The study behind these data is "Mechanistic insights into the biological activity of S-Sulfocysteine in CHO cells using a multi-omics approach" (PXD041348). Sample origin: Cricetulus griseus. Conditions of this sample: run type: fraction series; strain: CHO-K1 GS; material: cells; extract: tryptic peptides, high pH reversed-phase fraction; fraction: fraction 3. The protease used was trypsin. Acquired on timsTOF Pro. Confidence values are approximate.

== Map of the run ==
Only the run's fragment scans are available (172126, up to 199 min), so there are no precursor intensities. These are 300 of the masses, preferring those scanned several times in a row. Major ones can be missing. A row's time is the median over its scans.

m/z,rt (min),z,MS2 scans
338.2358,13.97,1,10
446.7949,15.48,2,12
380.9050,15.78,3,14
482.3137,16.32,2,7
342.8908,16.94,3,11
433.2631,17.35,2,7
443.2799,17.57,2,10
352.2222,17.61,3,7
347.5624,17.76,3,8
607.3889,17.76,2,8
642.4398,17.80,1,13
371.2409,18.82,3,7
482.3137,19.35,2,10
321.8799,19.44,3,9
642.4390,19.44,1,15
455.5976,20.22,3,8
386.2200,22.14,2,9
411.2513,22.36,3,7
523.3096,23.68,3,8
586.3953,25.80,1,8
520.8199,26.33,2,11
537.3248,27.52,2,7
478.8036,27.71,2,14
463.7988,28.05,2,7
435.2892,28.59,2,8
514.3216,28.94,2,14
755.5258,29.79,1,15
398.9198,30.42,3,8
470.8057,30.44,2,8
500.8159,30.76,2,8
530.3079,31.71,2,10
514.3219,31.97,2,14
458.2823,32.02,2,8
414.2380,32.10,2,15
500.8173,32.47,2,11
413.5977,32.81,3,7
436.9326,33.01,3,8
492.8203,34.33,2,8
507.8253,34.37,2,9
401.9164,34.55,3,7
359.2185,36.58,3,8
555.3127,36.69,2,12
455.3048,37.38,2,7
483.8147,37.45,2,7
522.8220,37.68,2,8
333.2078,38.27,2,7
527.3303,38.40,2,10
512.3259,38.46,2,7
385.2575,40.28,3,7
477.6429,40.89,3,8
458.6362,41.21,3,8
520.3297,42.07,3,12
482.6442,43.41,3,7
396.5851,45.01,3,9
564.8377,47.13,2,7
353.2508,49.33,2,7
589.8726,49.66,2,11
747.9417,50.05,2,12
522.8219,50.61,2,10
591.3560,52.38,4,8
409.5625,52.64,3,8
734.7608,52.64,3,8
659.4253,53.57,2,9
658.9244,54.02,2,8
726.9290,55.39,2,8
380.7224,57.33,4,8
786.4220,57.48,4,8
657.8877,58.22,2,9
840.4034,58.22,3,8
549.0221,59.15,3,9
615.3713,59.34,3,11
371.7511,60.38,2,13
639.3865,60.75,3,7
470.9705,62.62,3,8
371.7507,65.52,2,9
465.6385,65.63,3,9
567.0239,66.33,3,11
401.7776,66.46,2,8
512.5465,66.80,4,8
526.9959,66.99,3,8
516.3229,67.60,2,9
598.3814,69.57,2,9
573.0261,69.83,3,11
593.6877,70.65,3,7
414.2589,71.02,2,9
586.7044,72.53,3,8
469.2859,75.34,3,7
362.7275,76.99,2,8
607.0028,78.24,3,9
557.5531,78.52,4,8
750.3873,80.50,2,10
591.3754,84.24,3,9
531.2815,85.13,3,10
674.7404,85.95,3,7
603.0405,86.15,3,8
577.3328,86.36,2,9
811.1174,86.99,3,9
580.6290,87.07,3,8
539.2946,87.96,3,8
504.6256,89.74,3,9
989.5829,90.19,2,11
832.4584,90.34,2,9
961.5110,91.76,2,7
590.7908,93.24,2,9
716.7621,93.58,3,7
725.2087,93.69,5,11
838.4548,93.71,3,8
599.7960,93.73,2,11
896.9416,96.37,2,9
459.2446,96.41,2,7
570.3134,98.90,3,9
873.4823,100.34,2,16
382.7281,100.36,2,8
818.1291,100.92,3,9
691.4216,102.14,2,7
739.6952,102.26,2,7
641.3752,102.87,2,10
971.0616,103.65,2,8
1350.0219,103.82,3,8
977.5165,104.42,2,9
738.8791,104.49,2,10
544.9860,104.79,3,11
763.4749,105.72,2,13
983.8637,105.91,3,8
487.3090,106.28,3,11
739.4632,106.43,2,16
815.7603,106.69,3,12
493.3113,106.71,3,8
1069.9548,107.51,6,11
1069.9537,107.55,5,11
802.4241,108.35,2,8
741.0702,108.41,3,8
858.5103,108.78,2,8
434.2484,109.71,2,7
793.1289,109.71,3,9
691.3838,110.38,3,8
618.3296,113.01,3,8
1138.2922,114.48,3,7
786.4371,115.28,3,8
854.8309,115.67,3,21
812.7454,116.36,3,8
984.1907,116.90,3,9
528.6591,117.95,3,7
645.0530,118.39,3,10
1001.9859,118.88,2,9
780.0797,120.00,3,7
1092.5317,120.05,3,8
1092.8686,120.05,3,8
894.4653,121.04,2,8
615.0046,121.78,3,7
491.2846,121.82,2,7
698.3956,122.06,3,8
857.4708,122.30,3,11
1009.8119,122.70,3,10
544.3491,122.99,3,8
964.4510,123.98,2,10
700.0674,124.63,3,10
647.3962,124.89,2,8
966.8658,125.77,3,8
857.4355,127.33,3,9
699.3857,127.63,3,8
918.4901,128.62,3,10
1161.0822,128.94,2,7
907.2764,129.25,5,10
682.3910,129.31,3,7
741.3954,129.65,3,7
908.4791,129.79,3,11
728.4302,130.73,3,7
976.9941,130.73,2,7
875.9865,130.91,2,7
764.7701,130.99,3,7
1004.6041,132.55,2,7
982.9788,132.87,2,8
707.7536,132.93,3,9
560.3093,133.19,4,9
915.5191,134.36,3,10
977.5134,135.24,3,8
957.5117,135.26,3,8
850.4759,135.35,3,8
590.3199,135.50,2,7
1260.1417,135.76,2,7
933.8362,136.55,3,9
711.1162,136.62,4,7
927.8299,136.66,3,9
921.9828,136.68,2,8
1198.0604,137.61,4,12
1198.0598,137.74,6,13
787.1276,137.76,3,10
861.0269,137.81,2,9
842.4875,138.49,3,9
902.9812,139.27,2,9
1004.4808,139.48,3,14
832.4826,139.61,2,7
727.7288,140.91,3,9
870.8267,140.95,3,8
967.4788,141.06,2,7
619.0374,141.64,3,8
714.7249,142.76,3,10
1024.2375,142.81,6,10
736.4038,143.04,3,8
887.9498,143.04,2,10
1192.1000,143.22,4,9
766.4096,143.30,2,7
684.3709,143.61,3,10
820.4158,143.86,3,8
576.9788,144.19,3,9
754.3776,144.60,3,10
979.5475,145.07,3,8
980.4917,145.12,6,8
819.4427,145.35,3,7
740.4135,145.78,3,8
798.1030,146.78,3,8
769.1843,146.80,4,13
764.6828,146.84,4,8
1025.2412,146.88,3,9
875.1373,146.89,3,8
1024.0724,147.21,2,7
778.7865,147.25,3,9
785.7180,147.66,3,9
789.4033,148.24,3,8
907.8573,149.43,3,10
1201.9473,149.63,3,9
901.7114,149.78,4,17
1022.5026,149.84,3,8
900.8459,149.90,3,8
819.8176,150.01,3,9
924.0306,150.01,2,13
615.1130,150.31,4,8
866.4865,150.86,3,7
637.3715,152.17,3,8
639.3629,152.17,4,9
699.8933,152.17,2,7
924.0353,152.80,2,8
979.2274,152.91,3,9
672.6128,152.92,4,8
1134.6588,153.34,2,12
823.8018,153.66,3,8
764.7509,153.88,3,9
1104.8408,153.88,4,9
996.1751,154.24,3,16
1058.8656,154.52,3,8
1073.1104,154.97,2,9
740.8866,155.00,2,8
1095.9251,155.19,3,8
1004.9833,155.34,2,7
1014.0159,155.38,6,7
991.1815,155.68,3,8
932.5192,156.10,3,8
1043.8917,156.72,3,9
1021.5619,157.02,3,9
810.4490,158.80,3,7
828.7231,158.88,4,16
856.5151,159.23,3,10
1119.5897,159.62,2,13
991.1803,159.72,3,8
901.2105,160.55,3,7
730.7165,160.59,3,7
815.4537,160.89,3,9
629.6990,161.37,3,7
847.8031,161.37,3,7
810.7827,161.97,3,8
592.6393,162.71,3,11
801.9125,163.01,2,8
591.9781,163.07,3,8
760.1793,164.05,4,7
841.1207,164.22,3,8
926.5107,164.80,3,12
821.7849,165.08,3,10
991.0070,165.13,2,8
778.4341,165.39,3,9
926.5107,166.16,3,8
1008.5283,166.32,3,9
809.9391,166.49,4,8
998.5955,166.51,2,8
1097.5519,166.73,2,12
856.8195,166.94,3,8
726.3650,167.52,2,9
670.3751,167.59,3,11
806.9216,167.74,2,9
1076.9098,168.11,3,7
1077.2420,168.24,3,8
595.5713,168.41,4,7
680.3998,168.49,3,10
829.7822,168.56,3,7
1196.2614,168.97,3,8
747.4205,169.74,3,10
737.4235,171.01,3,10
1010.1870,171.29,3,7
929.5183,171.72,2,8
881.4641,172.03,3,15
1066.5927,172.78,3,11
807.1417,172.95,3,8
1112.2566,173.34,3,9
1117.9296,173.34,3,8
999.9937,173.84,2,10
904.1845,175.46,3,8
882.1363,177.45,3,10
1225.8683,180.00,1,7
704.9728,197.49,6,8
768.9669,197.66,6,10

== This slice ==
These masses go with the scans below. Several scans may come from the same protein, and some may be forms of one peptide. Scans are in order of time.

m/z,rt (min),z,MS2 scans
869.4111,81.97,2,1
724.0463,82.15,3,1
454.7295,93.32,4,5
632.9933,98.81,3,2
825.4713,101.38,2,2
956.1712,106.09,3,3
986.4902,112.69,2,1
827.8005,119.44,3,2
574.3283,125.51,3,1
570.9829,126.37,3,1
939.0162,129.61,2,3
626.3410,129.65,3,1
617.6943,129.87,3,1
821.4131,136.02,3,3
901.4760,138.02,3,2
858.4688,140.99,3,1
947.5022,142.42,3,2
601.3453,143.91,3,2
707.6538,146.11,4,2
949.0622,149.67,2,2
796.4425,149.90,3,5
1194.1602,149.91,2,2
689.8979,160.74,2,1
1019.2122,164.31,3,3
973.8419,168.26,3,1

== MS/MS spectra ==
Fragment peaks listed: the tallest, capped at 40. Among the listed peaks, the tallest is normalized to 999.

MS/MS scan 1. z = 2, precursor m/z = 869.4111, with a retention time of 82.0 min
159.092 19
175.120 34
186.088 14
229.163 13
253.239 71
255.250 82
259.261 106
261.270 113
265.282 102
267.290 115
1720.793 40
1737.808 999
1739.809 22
Fragment annotation: Imm-W 159.092, y1 175.120, p 1737.808
Top candidate: [+304.2071]-NAC[+57.0215]GPC[+57.0215]IGQWDR, tentative, 60%
Source protein: Aconitate hydratase, mitochondrial (Aco2, A0A8C2QP39), if the peptide is right

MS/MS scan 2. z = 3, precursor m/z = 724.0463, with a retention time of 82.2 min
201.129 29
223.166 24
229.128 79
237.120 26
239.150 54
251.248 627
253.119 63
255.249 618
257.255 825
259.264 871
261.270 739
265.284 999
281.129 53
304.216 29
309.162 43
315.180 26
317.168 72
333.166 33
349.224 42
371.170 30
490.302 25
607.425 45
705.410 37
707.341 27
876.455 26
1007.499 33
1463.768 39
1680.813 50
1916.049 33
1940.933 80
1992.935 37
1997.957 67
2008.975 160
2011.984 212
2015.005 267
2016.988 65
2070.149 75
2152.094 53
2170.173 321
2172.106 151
Fragment annotation: no ion series assigned
Top candidate: unknown

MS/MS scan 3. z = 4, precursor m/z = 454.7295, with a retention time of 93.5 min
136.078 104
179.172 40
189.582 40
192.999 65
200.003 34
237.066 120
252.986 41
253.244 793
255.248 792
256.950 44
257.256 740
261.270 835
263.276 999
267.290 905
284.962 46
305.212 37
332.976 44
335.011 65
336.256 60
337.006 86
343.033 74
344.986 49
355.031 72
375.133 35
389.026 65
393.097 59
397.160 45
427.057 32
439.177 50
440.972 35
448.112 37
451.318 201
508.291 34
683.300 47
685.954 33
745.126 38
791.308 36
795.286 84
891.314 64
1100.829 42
Fragment annotation: no ion series assigned
Top candidate: none found

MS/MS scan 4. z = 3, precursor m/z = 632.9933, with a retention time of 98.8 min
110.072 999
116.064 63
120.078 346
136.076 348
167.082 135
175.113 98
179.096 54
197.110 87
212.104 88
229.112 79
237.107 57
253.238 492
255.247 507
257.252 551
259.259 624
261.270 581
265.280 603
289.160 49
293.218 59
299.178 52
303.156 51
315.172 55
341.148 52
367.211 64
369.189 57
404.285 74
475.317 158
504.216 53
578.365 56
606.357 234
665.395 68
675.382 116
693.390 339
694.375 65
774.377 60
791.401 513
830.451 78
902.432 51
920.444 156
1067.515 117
Fragment annotation: Imm-H 110.072, Imm-F 120.078, Imm-Y 136.076, int PN 212.104, b1 404.285, b2 475.317, a3 578.365, b3 606.357, a4 665.395, b4-18 675.382, b4 693.390, y6-17 774.377, y6 791.401, b5 830.451, y7-18 902.432, y7 920.444, y8 1067.515
Top candidate: [+304.2071]-VAMSHFEPNEYIR, confident, 99%
Source protein: Aconitate hydratase, mitochondrial (Aco2, A0A8C2QP39)

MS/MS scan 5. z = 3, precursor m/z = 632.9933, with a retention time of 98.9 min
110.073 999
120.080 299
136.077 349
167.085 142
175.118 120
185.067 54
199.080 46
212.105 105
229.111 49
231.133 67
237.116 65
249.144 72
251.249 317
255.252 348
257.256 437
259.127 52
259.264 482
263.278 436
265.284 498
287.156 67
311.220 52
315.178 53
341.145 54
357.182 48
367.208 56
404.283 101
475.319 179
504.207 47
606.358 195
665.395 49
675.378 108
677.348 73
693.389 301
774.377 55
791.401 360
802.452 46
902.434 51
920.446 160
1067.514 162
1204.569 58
The same precursor as scan 4 and at about the same time. The peaks in common include scan 4's b1, b2, b3, b4, y6, y7 and y8.
Fragment annotation: Imm-H 110.073, Imm-F 120.080, Imm-Y 136.077, y1 175.118, int EPN 341.145, b1 404.283, b2 475.319, int PNEY 504.207, b3 606.358, a4 665.395, b4-18 675.378, b4 693.389, y6-17 774.377, y6 791.401, y7-18 902.434, y7 920.446, y8 1067.514, y9 1204.569
Top candidate: [+304.2071]-VAMSHFEPNEYIR, confident, 99%
Source protein: Aconitate hydratase, mitochondrial (Aco2, A0A8C2QP39)

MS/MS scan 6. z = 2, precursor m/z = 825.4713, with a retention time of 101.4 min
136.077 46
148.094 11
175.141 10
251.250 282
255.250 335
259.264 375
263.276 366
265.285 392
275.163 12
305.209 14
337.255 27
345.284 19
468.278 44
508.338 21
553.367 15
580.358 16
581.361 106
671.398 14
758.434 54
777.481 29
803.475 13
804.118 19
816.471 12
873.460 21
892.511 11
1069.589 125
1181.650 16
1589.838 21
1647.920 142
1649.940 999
Fragment annotation: Imm-Y 136.077, b1 468.278, y2 508.338, a2 553.367, b2 581.361, y3 671.398, y4 758.434, b4 777.481, p-18(2+) 816.471, y5 873.460, b5 892.511, y7 1069.589, p 1649.940
Top candidate: [+304.2071]-YIPVDSYGK[+304.2071], fairly confident, 90%
Source protein: GDP-fucose protein O-fucosyltransferase (Fut11, G3GWP2)

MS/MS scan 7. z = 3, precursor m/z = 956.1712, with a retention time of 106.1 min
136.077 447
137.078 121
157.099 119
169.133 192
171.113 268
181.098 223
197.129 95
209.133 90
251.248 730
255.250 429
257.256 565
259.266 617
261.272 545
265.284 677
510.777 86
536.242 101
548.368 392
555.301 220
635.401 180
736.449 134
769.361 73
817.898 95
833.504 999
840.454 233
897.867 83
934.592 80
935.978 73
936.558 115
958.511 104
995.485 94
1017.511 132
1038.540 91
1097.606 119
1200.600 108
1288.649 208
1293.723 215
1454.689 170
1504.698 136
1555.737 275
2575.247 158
Fragment annotation: Imm-Y 136.077, y2 548.368, b2 555.301, y3 635.401, y4 736.449, y5 833.504, b5 840.454, b7 1038.540, y7 1097.606, b9 1288.649, y9 1293.723, b12-18 1555.737
Top candidate: [+304.2071]-YSPTSPTYSPTSPVYTPTSPK[+304.2071], confident, 99%
Source protein: DNA-directed RNA polymerase II subunit RPB1 (POLR2A, P11414)

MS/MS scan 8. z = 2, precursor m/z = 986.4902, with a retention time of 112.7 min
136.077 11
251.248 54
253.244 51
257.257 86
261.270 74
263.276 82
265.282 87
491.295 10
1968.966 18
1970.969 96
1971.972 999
Fragment annotation: Imm-Y 136.077, b1 491.295, p 1971.972
Top candidate: [+304.2071]-WVVIGDENYGEGSSR, tentative, 60%
Source protein: Aconitate hydratase, mitochondrial (Aco2, A0A8C2QP39), if the peptide is right

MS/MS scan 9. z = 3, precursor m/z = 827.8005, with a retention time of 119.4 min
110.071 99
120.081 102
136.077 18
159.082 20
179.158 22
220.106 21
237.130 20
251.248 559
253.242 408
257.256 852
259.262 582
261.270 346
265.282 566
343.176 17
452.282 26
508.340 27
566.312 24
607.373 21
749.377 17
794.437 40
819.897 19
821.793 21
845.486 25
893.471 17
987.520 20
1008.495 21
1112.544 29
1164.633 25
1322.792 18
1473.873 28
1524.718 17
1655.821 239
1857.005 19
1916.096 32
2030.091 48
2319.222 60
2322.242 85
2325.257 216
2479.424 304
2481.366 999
Fragment annotation: Imm-F 120.081, b1 452.282, y2 508.340, y6(2+) 607.373, p-18(3+) 821.793, y10(2+) 845.486, b5 893.471, b12(2+) 987.520, b6 1008.495, y8 1473.873, y13 2030.091, p 2481.366
Top candidate: [+304.2071]-FNPETDFLTGK[+304.2071]DGK[+304.2071], fairly confident, 90%
Source protein: Aconitate hydratase, mitochondrial (Aco2, A0A8C2QP39)

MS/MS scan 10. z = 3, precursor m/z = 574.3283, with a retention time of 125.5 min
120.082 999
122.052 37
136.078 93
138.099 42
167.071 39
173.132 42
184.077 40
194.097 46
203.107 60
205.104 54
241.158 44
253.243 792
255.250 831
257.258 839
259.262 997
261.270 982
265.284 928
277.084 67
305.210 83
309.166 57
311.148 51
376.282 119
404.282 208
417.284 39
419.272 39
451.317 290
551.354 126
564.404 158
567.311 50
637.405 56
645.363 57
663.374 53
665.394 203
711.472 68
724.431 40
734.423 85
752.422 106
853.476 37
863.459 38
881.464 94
Fragment annotation: Imm-F 120.082, a1 376.282, b1 404.282, y1 451.317, b2 551.354, y2 564.404, a3 637.405, b3 665.394, y3 711.472, a4 724.431, b4-18 734.423, b4 752.422, a5 853.476, b5-18 863.459, b5 881.464
Top candidate: [+304.2071]-VFNSEEFLK[+304.2071], confident, 99%
Source protein: DENN domain-containing protein 3 (A0A8C2LQE6)

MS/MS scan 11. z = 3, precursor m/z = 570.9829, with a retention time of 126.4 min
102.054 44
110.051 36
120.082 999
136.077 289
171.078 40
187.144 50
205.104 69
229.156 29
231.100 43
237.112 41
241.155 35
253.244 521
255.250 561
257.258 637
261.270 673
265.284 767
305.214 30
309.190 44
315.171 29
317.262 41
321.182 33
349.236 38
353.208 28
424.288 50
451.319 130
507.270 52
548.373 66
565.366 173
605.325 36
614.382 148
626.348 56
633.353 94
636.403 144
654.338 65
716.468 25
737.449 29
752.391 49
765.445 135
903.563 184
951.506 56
Fragment annotation: Imm-E 102.054, Imm-F 120.082, intact tag 305.214, y5 605.325, b3 633.353, y6 752.391
Top candidate: [+304.2071]-NVDVNLFESTIR, fairly confident, 90%
Source protein: alpha-1,2-Mannosidase (LOC100756512, A0A9J7G7W7)

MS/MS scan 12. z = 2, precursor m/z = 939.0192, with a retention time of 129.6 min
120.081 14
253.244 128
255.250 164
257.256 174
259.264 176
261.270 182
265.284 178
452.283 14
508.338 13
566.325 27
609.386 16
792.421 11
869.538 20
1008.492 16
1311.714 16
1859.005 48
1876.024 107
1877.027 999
Compared with scan 9, the neutral mass is about 604.36 Da lighter. Shared peaks include that scan's b1, b6 and y2.
Fragment annotation: Imm-F 120.081, b1 452.283, y2 508.338, b2 566.325, y3 609.386, b4 792.421, y5 869.538, b6 1008.492, y9 1311.714, p 1877.027
Top candidate: [+304.2071]-FNPETDFLTGK[+304.2071], fairly confident, 90%
Source protein: Aconitate hydratase, mitochondrial (Aco2, A0A8C2QP39)

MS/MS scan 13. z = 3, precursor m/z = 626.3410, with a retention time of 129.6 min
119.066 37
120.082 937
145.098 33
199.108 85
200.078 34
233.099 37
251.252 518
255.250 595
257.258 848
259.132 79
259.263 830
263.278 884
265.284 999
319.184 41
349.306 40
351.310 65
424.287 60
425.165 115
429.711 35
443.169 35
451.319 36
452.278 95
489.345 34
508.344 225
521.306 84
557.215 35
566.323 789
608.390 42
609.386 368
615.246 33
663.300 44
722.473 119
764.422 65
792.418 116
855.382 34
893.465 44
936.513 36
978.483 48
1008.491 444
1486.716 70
Same neutral mass as scan 12, in a different charge state and at about the same time. Shared peaks include that scan's b1, b2, b4, b6, y2 and y3.
Fragment annotation: Imm-F 120.082, a1 424.287, y1 451.319, b1 452.278, y2 508.344, b2 566.323, y3 609.386, y4 722.473, a4 764.422, b4 792.418, b5 893.465, b6 1008.491
Top candidate: [+304.2071]-FNPETDFLTGK[+304.2071], fairly confident, 90%
Source protein: Aconitate hydratase, mitochondrial (Aco2, A0A8C2QP39)

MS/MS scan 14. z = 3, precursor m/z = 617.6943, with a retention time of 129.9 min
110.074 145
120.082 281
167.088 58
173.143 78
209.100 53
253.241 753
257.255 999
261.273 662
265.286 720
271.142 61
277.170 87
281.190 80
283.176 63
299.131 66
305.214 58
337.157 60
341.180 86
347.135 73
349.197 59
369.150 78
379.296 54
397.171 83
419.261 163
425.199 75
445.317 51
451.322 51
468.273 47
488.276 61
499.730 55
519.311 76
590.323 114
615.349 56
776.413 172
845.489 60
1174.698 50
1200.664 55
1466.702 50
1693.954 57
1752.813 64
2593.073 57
Fragment annotation: no ion series assigned
Top candidate: unidentified

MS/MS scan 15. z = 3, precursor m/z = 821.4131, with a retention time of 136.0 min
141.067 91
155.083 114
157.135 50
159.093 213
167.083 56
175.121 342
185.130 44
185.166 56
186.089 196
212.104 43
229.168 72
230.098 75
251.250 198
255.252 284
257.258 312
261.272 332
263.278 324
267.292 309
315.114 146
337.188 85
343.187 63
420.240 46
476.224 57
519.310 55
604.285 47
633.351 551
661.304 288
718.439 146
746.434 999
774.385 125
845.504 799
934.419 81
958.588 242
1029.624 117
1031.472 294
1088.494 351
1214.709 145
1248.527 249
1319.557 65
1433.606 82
Fragment annotation: int GP 155.083, int LA-28 157.135, Imm-W 159.093, y1 175.121, int LA 185.130, int AN 186.089, int C[+57.0215]GP 315.114, b1 420.240, y3 476.224, b2 519.310, y4 604.285, b4 633.351, y5 661.304, a5 718.439, b5 746.434, y6 774.385, b6 845.504, y7 934.419, b7 958.588, b8 1029.624, y8 1031.472, y9 1088.494, b10 1214.709, y10 1248.527, y11 1319.557, y12 1433.606
Top candidate: [+304.2071]-DVGGIVLANAC[+57.0215]GPC[+57.0215]IGQWDR, confident, 99%
Source protein: Aconitate hydratase, mitochondrial (Aco2, A0A8C2QP39)

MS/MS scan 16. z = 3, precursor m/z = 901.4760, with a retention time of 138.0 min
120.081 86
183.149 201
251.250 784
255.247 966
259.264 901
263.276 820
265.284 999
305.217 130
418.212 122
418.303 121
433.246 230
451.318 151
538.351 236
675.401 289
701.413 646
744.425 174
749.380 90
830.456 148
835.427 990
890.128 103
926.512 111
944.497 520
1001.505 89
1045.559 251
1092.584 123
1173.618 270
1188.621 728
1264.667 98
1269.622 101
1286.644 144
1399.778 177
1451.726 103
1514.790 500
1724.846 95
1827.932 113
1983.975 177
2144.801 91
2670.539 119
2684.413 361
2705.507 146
Fragment annotation: Imm-F 120.081, y1 451.318, y2 538.351, b3 675.401, y3 701.413, y4 830.456, b4 835.427, y5 944.497, b6 1045.559, b7 1173.618, y7 1188.621, b10 1514.790, b14-18 1983.975
Top candidate: [+304.2071]-LEQC[+57.0215]PLQLNNPFNEYSK[+304.2071], confident, 99%
Source protein: Target of rapamycin complex 2 subunit MAPKAP1 (Mapkap1, A0A8C2LQZ5)

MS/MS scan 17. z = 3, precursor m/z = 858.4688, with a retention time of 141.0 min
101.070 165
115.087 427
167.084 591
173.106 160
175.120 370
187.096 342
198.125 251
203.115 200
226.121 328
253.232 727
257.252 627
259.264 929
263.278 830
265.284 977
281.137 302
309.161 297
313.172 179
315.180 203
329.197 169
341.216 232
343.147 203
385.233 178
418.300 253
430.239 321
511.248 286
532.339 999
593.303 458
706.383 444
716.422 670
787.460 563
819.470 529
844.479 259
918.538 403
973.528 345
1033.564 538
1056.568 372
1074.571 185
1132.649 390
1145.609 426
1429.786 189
Fragment annotation: Imm-Q 101.070, y1 175.120, b1 418.300, y4 430.239, int PQAVD 511.248, b2 532.339, y5 593.303, y6 706.383, b4 716.422, b5 787.460, y7 819.470, b6 844.479, y8 918.538, b7 973.528, y9 1033.564, b8-18 1056.568, b8 1074.571, b9 1145.609
Top candidate: [+304.2071]-INPSAGETAPQAVDVLLYTPGR, confident, 99%
Source protein: DENN domain-containing protein 3 (A0A8C2LQE6)

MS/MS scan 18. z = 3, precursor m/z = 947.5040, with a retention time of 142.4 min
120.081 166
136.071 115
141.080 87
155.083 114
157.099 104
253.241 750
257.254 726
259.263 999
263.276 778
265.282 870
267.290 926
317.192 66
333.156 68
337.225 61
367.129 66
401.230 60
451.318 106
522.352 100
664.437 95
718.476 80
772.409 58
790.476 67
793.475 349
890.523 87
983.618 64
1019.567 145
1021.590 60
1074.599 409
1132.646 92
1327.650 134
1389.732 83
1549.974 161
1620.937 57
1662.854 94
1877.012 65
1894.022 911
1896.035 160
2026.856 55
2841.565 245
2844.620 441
Fragment annotation: Imm-F 120.081, y1 451.318, y2 522.352, b3 664.437, y4 718.476, b4 793.475, b5 890.523, b6 1019.567, y8 1074.599, b7 1132.646, b10-18 1389.732, b13-17 1662.854
Top candidate: [+304.2071]-FVLEPELMSGANSSPSDGPVAK[+304.2071], fairly confident, 90%
Source protein: UDP-glucose:glycoprotein glucosyltransferase 1 (Uggt2, A0A9J7F2W8)

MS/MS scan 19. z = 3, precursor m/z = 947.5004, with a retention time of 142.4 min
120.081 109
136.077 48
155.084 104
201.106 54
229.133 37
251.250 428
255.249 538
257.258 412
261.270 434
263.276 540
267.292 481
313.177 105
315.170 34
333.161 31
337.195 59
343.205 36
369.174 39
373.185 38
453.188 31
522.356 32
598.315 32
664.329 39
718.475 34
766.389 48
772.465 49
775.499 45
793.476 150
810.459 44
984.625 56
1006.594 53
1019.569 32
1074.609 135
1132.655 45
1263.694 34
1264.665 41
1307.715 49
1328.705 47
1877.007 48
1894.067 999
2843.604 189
Same precursor as scan 18 and at about the same time. The peaks in common include that scan's b4, b6, b7, y2, y4 and y8.
Fragment annotation: Imm-F 120.081, y2 522.356, y4 718.475, y5 775.499, b4 793.476, b6 1019.569, y8 1074.609, b7 1132.655, b8 1263.694
Top candidate: [+304.2071]-FVLEPELMSGANSSPSDGPVAK[+304.2071], fairly confident, 90%
Source protein: UDP-glucose:glycoprotein glucosyltransferase 1 (Uggt2, A0A9J7F2W8)

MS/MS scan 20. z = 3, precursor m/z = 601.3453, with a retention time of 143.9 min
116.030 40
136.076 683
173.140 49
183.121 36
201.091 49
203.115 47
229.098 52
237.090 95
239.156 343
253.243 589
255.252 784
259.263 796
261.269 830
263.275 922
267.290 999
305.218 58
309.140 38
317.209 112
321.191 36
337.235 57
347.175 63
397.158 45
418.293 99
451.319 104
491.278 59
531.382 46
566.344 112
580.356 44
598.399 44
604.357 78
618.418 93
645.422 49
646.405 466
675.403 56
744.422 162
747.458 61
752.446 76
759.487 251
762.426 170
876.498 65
Fragment annotation: y1 451.319, b2 491.278, y2 598.399, b3 604.357, b4 675.403, b5-18 744.422, b5 762.426
Top candidate: [+304.2071]-ADIASLAEEFK[+304.2071], fairly confident, 90%
Source protein: Aconitate hydratase, mitochondrial (Aco2, A0A8C2QP39)

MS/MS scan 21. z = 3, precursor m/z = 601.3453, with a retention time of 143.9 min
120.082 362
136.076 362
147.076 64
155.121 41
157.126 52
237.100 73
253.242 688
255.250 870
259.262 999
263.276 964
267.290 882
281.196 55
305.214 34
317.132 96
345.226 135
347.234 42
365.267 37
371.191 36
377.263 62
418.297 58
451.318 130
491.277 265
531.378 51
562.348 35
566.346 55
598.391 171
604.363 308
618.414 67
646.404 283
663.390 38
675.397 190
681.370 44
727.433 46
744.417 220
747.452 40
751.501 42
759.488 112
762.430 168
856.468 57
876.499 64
Same precursor as scan 20 and at about the same time. The peaks in common include scan 20's b2, b3, b4, b5, y1 and y2.
Fragment annotation: Imm-F 120.082, intact tag 305.214, y1 451.318, b2 491.277, y2 598.391, b3 604.363, b4 675.397, y3 727.433, b5-18 744.417, b5 762.430, y4 856.468
Top candidate: [+304.2071]-ADIASLAEEFK[+304.2071], confident, 99%
Source protein: Aconitate hydratase, mitochondrial (Aco2, A0A8C2QP39)

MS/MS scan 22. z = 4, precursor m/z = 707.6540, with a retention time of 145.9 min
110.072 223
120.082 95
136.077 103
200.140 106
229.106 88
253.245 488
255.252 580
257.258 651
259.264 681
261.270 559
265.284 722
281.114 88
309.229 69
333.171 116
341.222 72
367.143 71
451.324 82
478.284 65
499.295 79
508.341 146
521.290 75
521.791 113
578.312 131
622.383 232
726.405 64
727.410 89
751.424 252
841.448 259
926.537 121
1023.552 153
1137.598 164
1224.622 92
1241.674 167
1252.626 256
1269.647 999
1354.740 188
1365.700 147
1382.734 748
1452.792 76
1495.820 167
Fragment annotation: Imm-H 110.072, y1 451.324, b2 499.295, y2 508.341, b7(2+) 521.290, b8(2+) 578.312, y3 622.383, b4 727.410, y4 751.424, b5 841.448, b7-18 1023.552, b8-18 1137.598, b9-17 1252.626, b9 1269.647, a10 1354.740, b10-17 1365.700, b10 1382.734, b11 1495.820
Top candidate: [+304.2071]-GHLDNISNNLLIGAINIENGK[+304.2071], confident, 99%
Source protein: Aconitate hydratase, mitochondrial (Aco2, A0A8C2QP39)

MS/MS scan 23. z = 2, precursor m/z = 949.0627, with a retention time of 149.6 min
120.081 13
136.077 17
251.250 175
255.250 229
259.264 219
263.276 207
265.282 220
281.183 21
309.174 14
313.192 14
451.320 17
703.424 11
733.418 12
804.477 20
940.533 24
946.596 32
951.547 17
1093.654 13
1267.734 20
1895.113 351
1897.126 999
Fragment annotation: Imm-F 120.081, y1 451.320, b5 804.477, y6 946.596, b6 951.547, y7 1093.654, p 1897.126
Top candidate: [+304.2071]-TDIGIFPADLVK[+304.2071], fairly confident, 90%
Source protein: DENN domain-containing protein 3 (A0A8C2LQE6)

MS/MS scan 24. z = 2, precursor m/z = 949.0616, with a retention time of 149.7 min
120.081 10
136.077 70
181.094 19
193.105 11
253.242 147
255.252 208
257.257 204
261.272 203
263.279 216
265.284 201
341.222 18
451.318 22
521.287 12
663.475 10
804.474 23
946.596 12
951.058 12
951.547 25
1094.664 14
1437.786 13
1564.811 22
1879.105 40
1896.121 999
The same precursor as scan 23 and at about the same time. Shared peaks include scan 23's b5, b6, y1 and y6.
Fragment annotation: Imm-F 120.081, y1 451.318, b2 521.287, y3 663.475, b5 804.474, y6 946.596, b6 951.547
Top candidate: [+304.2071]-TDIGIFPADLVK[+304.2071], fairly confident, 90%
Source protein: DENN domain-containing protein 3 (A0A8C2LQE6)

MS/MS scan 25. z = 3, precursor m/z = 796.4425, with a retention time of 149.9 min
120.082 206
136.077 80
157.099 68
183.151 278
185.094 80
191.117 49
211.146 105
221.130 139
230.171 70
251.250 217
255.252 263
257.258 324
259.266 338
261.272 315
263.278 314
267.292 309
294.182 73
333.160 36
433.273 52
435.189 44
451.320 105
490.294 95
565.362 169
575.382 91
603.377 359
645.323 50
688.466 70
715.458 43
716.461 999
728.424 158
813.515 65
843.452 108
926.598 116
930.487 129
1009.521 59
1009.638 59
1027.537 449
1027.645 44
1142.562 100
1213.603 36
Fragment annotation: Imm-F 120.082, Imm-Y 136.077, int LP-28 183.151, int LP 211.146, b1 433.273, int TFAD 435.189, y1 451.320, b2 490.294, y2 565.362, a3 575.382, b3 603.377, int PLTFAD 645.323, a4 688.466, b4 716.461, y3 728.424, b5 813.515, y4 843.452, b6 926.598, y5 930.487, y6-18 1009.521, b7-18 1009.638, y6 1027.537, b7 1027.645, y7 1142.562, y8 1213.603
Top candidate: [+304.2071]-QGLLPLTFADPSDYNK[+304.2071], confident, 99%
Source protein: Aconitate hydratase, mitochondrial (Aco2, A0A8C2QP39)

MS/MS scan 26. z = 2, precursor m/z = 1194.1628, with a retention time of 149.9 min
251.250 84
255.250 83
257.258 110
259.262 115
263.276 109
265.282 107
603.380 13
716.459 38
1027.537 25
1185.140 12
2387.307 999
The same neutral mass as scan 25, in a different charge state and at about the same time. Recurring here: that scan's b3, b4 and y6.
Fragment annotation: b3 603.380, b4 716.459, y6 1027.537, p-18(2+) 1185.140, p 2387.307
Top candidate: [+304.2071]-QGLLPLTFADPSDYNK[+304.2071], tentative, 60%
Source protein: Aconitate hydratase, mitochondrial (Aco2, A0A8C2QP39), if the peptide is right

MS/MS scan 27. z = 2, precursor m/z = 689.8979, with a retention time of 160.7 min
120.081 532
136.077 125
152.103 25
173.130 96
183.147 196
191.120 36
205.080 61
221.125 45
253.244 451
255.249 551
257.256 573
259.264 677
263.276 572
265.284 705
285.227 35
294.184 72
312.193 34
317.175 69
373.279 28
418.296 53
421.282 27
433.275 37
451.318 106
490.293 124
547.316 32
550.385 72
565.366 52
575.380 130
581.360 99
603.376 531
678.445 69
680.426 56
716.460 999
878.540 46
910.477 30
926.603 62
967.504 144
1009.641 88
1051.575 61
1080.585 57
Compared with scan 25, this peptide measures about 1008.52 Da lighter. Recurring here: scan 25's b1, b2, b3, b4 and b6. Shifted by that mass: scan 25's y8 to 205.080 (y2 here).
Fragment annotation: Imm-F 120.081, y2 205.080, int PLT 312.193, b1 433.275, b2 490.293, a3 575.380, b3 603.376, b4 716.460, b6 926.603, b7-18 1009.641
Top candidate: [+304.2071]-QGLLPLTFAD, confident, 99%
Source protein: Aconitate hydratase, mitochondrial (Aco2, A0A8C2QP39)

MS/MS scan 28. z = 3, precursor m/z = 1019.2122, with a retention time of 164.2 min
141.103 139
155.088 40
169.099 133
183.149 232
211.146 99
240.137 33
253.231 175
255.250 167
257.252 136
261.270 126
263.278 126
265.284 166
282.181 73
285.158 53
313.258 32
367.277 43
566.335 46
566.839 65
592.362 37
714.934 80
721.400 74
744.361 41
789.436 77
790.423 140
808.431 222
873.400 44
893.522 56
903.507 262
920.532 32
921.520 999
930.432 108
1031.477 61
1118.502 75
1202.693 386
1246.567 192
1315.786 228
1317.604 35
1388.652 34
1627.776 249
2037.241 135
Fragment annotation: int PA-28 141.103, int PA 169.099, int IP-28 183.149, int IP 211.146, int PLA 282.181, int AAAA 285.158, b3 592.362, b4 721.400, y8 744.361, b5-18 790.423, b5 808.431, y9 873.400, a6 893.522, b6-18 903.507, b6 921.520, y10 930.432, y11 1031.477, y12 1118.502, b9 1202.693, y14 1246.567, b10 1315.786, y15 1317.604, y16 1388.652, y19 1627.776
Top candidate: [+304.2071]-SSLESIPLALLPAAAAGASTGEDTAGAGPR, confident, 99%
Source protein: Exocyst complex component 8 (Exoc8, A0A9J7FLH5)

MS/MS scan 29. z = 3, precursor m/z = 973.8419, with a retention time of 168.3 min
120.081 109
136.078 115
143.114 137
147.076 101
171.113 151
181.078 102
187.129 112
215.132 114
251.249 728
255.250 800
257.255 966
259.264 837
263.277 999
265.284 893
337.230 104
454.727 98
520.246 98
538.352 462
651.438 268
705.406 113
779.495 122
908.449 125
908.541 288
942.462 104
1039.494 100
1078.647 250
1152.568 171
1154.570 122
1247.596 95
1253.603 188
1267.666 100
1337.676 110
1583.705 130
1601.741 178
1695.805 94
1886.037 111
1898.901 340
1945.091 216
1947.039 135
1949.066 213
Fragment annotation: y2 538.352, y3 651.438, y4 779.495, b5 908.449, y5 908.541, b6 1039.494, y7 1078.647, b7 1152.568, b11-17 1583.705, b12-18 1695.805, b14 1898.901
Top candidate: [+304.2071]-C[+57.0215]IESNMLTDMTLQGIEQISK[+304.2071], confident, 99%
Source protein: DNA-directed RNA polymerase II subunit RPB1 (POLR2A, P11414)

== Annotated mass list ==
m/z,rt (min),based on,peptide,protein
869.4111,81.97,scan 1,[+304.2071]-NAC[+57.0215]GPC[+57.0215]IGQWDR (uncertain),"Aco2, if the peptide is right"
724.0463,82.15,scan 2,unknown,-
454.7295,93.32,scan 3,unknown,-
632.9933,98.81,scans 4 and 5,[+304.2071]-VAMSHFEPNEYIR,Aco2
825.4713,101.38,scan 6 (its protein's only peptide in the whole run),[+304.2071]-YIPVDSYGK[+304.2071],Fut11 (rests on one peptide)
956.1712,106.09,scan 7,[+304.2071]-YSPTSPTYSPTSPVYTPTSPK[+304.2071],POLR2A
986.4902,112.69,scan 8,[+304.2071]-WVVIGDENYGEGSSR (uncertain),"Aco2, if the peptide is right"
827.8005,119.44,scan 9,[+304.2071]-FNPETDFLTGK[+304.2071]DGK[+304.2071],Aco2
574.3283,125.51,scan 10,[+304.2071]-VFNSEEFLK[+304.2071],DENN domain-containing protein 3 (A0A8C2LQE6)
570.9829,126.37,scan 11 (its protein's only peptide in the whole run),[+304.2071]-NVDVNLFESTIR,"alpha-1,2-Mannosidase (A0A9J7G7W7) (rests on one peptide)"
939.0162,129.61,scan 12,[+304.2071]-FNPETDFLTGK[+304.2071],Aco2
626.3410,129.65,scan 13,[+304.2071]-FNPETDFLTGK[+304.2071],Aco2
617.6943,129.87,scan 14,unknown,-
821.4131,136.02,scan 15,[+304.2071]-DVGGIVLANAC[+57.0215]GPC[+57.0215]IGQWDR,Aco2
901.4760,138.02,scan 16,[+304.2071]-LEQC[+57.0215]PLQLNNPFNEYSK[+304.2071],Mapkap1
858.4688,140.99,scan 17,[+304.2071]-INPSAGETAPQAVDVLLYTPGR,DENN domain-containing protein 3 (A0A8C2LQE6)
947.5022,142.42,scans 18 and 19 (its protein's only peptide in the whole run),[+304.2071]-FVLEPELMSGANSSPSDGPVAK[+304.2071],Uggt2 (rests on one peptide)
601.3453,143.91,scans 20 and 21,[+304.2071]-ADIASLAEEFK[+304.2071],Aco2
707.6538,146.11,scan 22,[+304.2071]-GHLDNISNNLLIGAINIENGK[+304.2071],Aco2
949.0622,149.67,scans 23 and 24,[+304.2071]-TDIGIFPADLVK[+304.2071],DENN domain-containing protein 3 (A0A8C2LQE6)
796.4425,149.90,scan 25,[+304.2071]-QGLLPLTFADPSDYNK[+304.2071],Aco2
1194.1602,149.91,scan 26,[+304.2071]-QGLLPLTFADPSDYNK[+304.2071] (uncertain),"Aco2, if the peptide is right"
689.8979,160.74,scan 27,[+304.2071]-QGLLPLTFAD,Aco2
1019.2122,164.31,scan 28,[+304.2071]-SSLESIPLALLPAAAAGASTGEDTAGAGPR,Exoc8
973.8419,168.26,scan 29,[+304.2071]-C[+57.0215]IESNMLTDMTLQGIEQISK[+304.2071],POLR2A

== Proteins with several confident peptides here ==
- Scans 4, 5, 9, 12, 13, 15, 20, 21, 22, 25 and 27: 8 peptides of Aconitate hydratase, mitochondrial (Aco2, A0A8C2QP39). These scans cover residues 40-52, 321-331, 446-465, 515-528, 616-636 and 710-725 of its 788 residues. Scans 1, 8 and 26 may belong here too.
- Scans 7 and 29: 2 peptides of DNA-directed RNA polymerase II subunit RPB1 (POLR2A, P11414). These scans cover residues 1287-1306 and 1888-1908 of its 1970 residues.
- Scans 10, 17, 23 and 24: 3 peptides of DENN domain-containing protein 3 (A0A8C2LQE6). These scans cover residues 483-491, 686-697 and 980-1001 of its 1293 residues.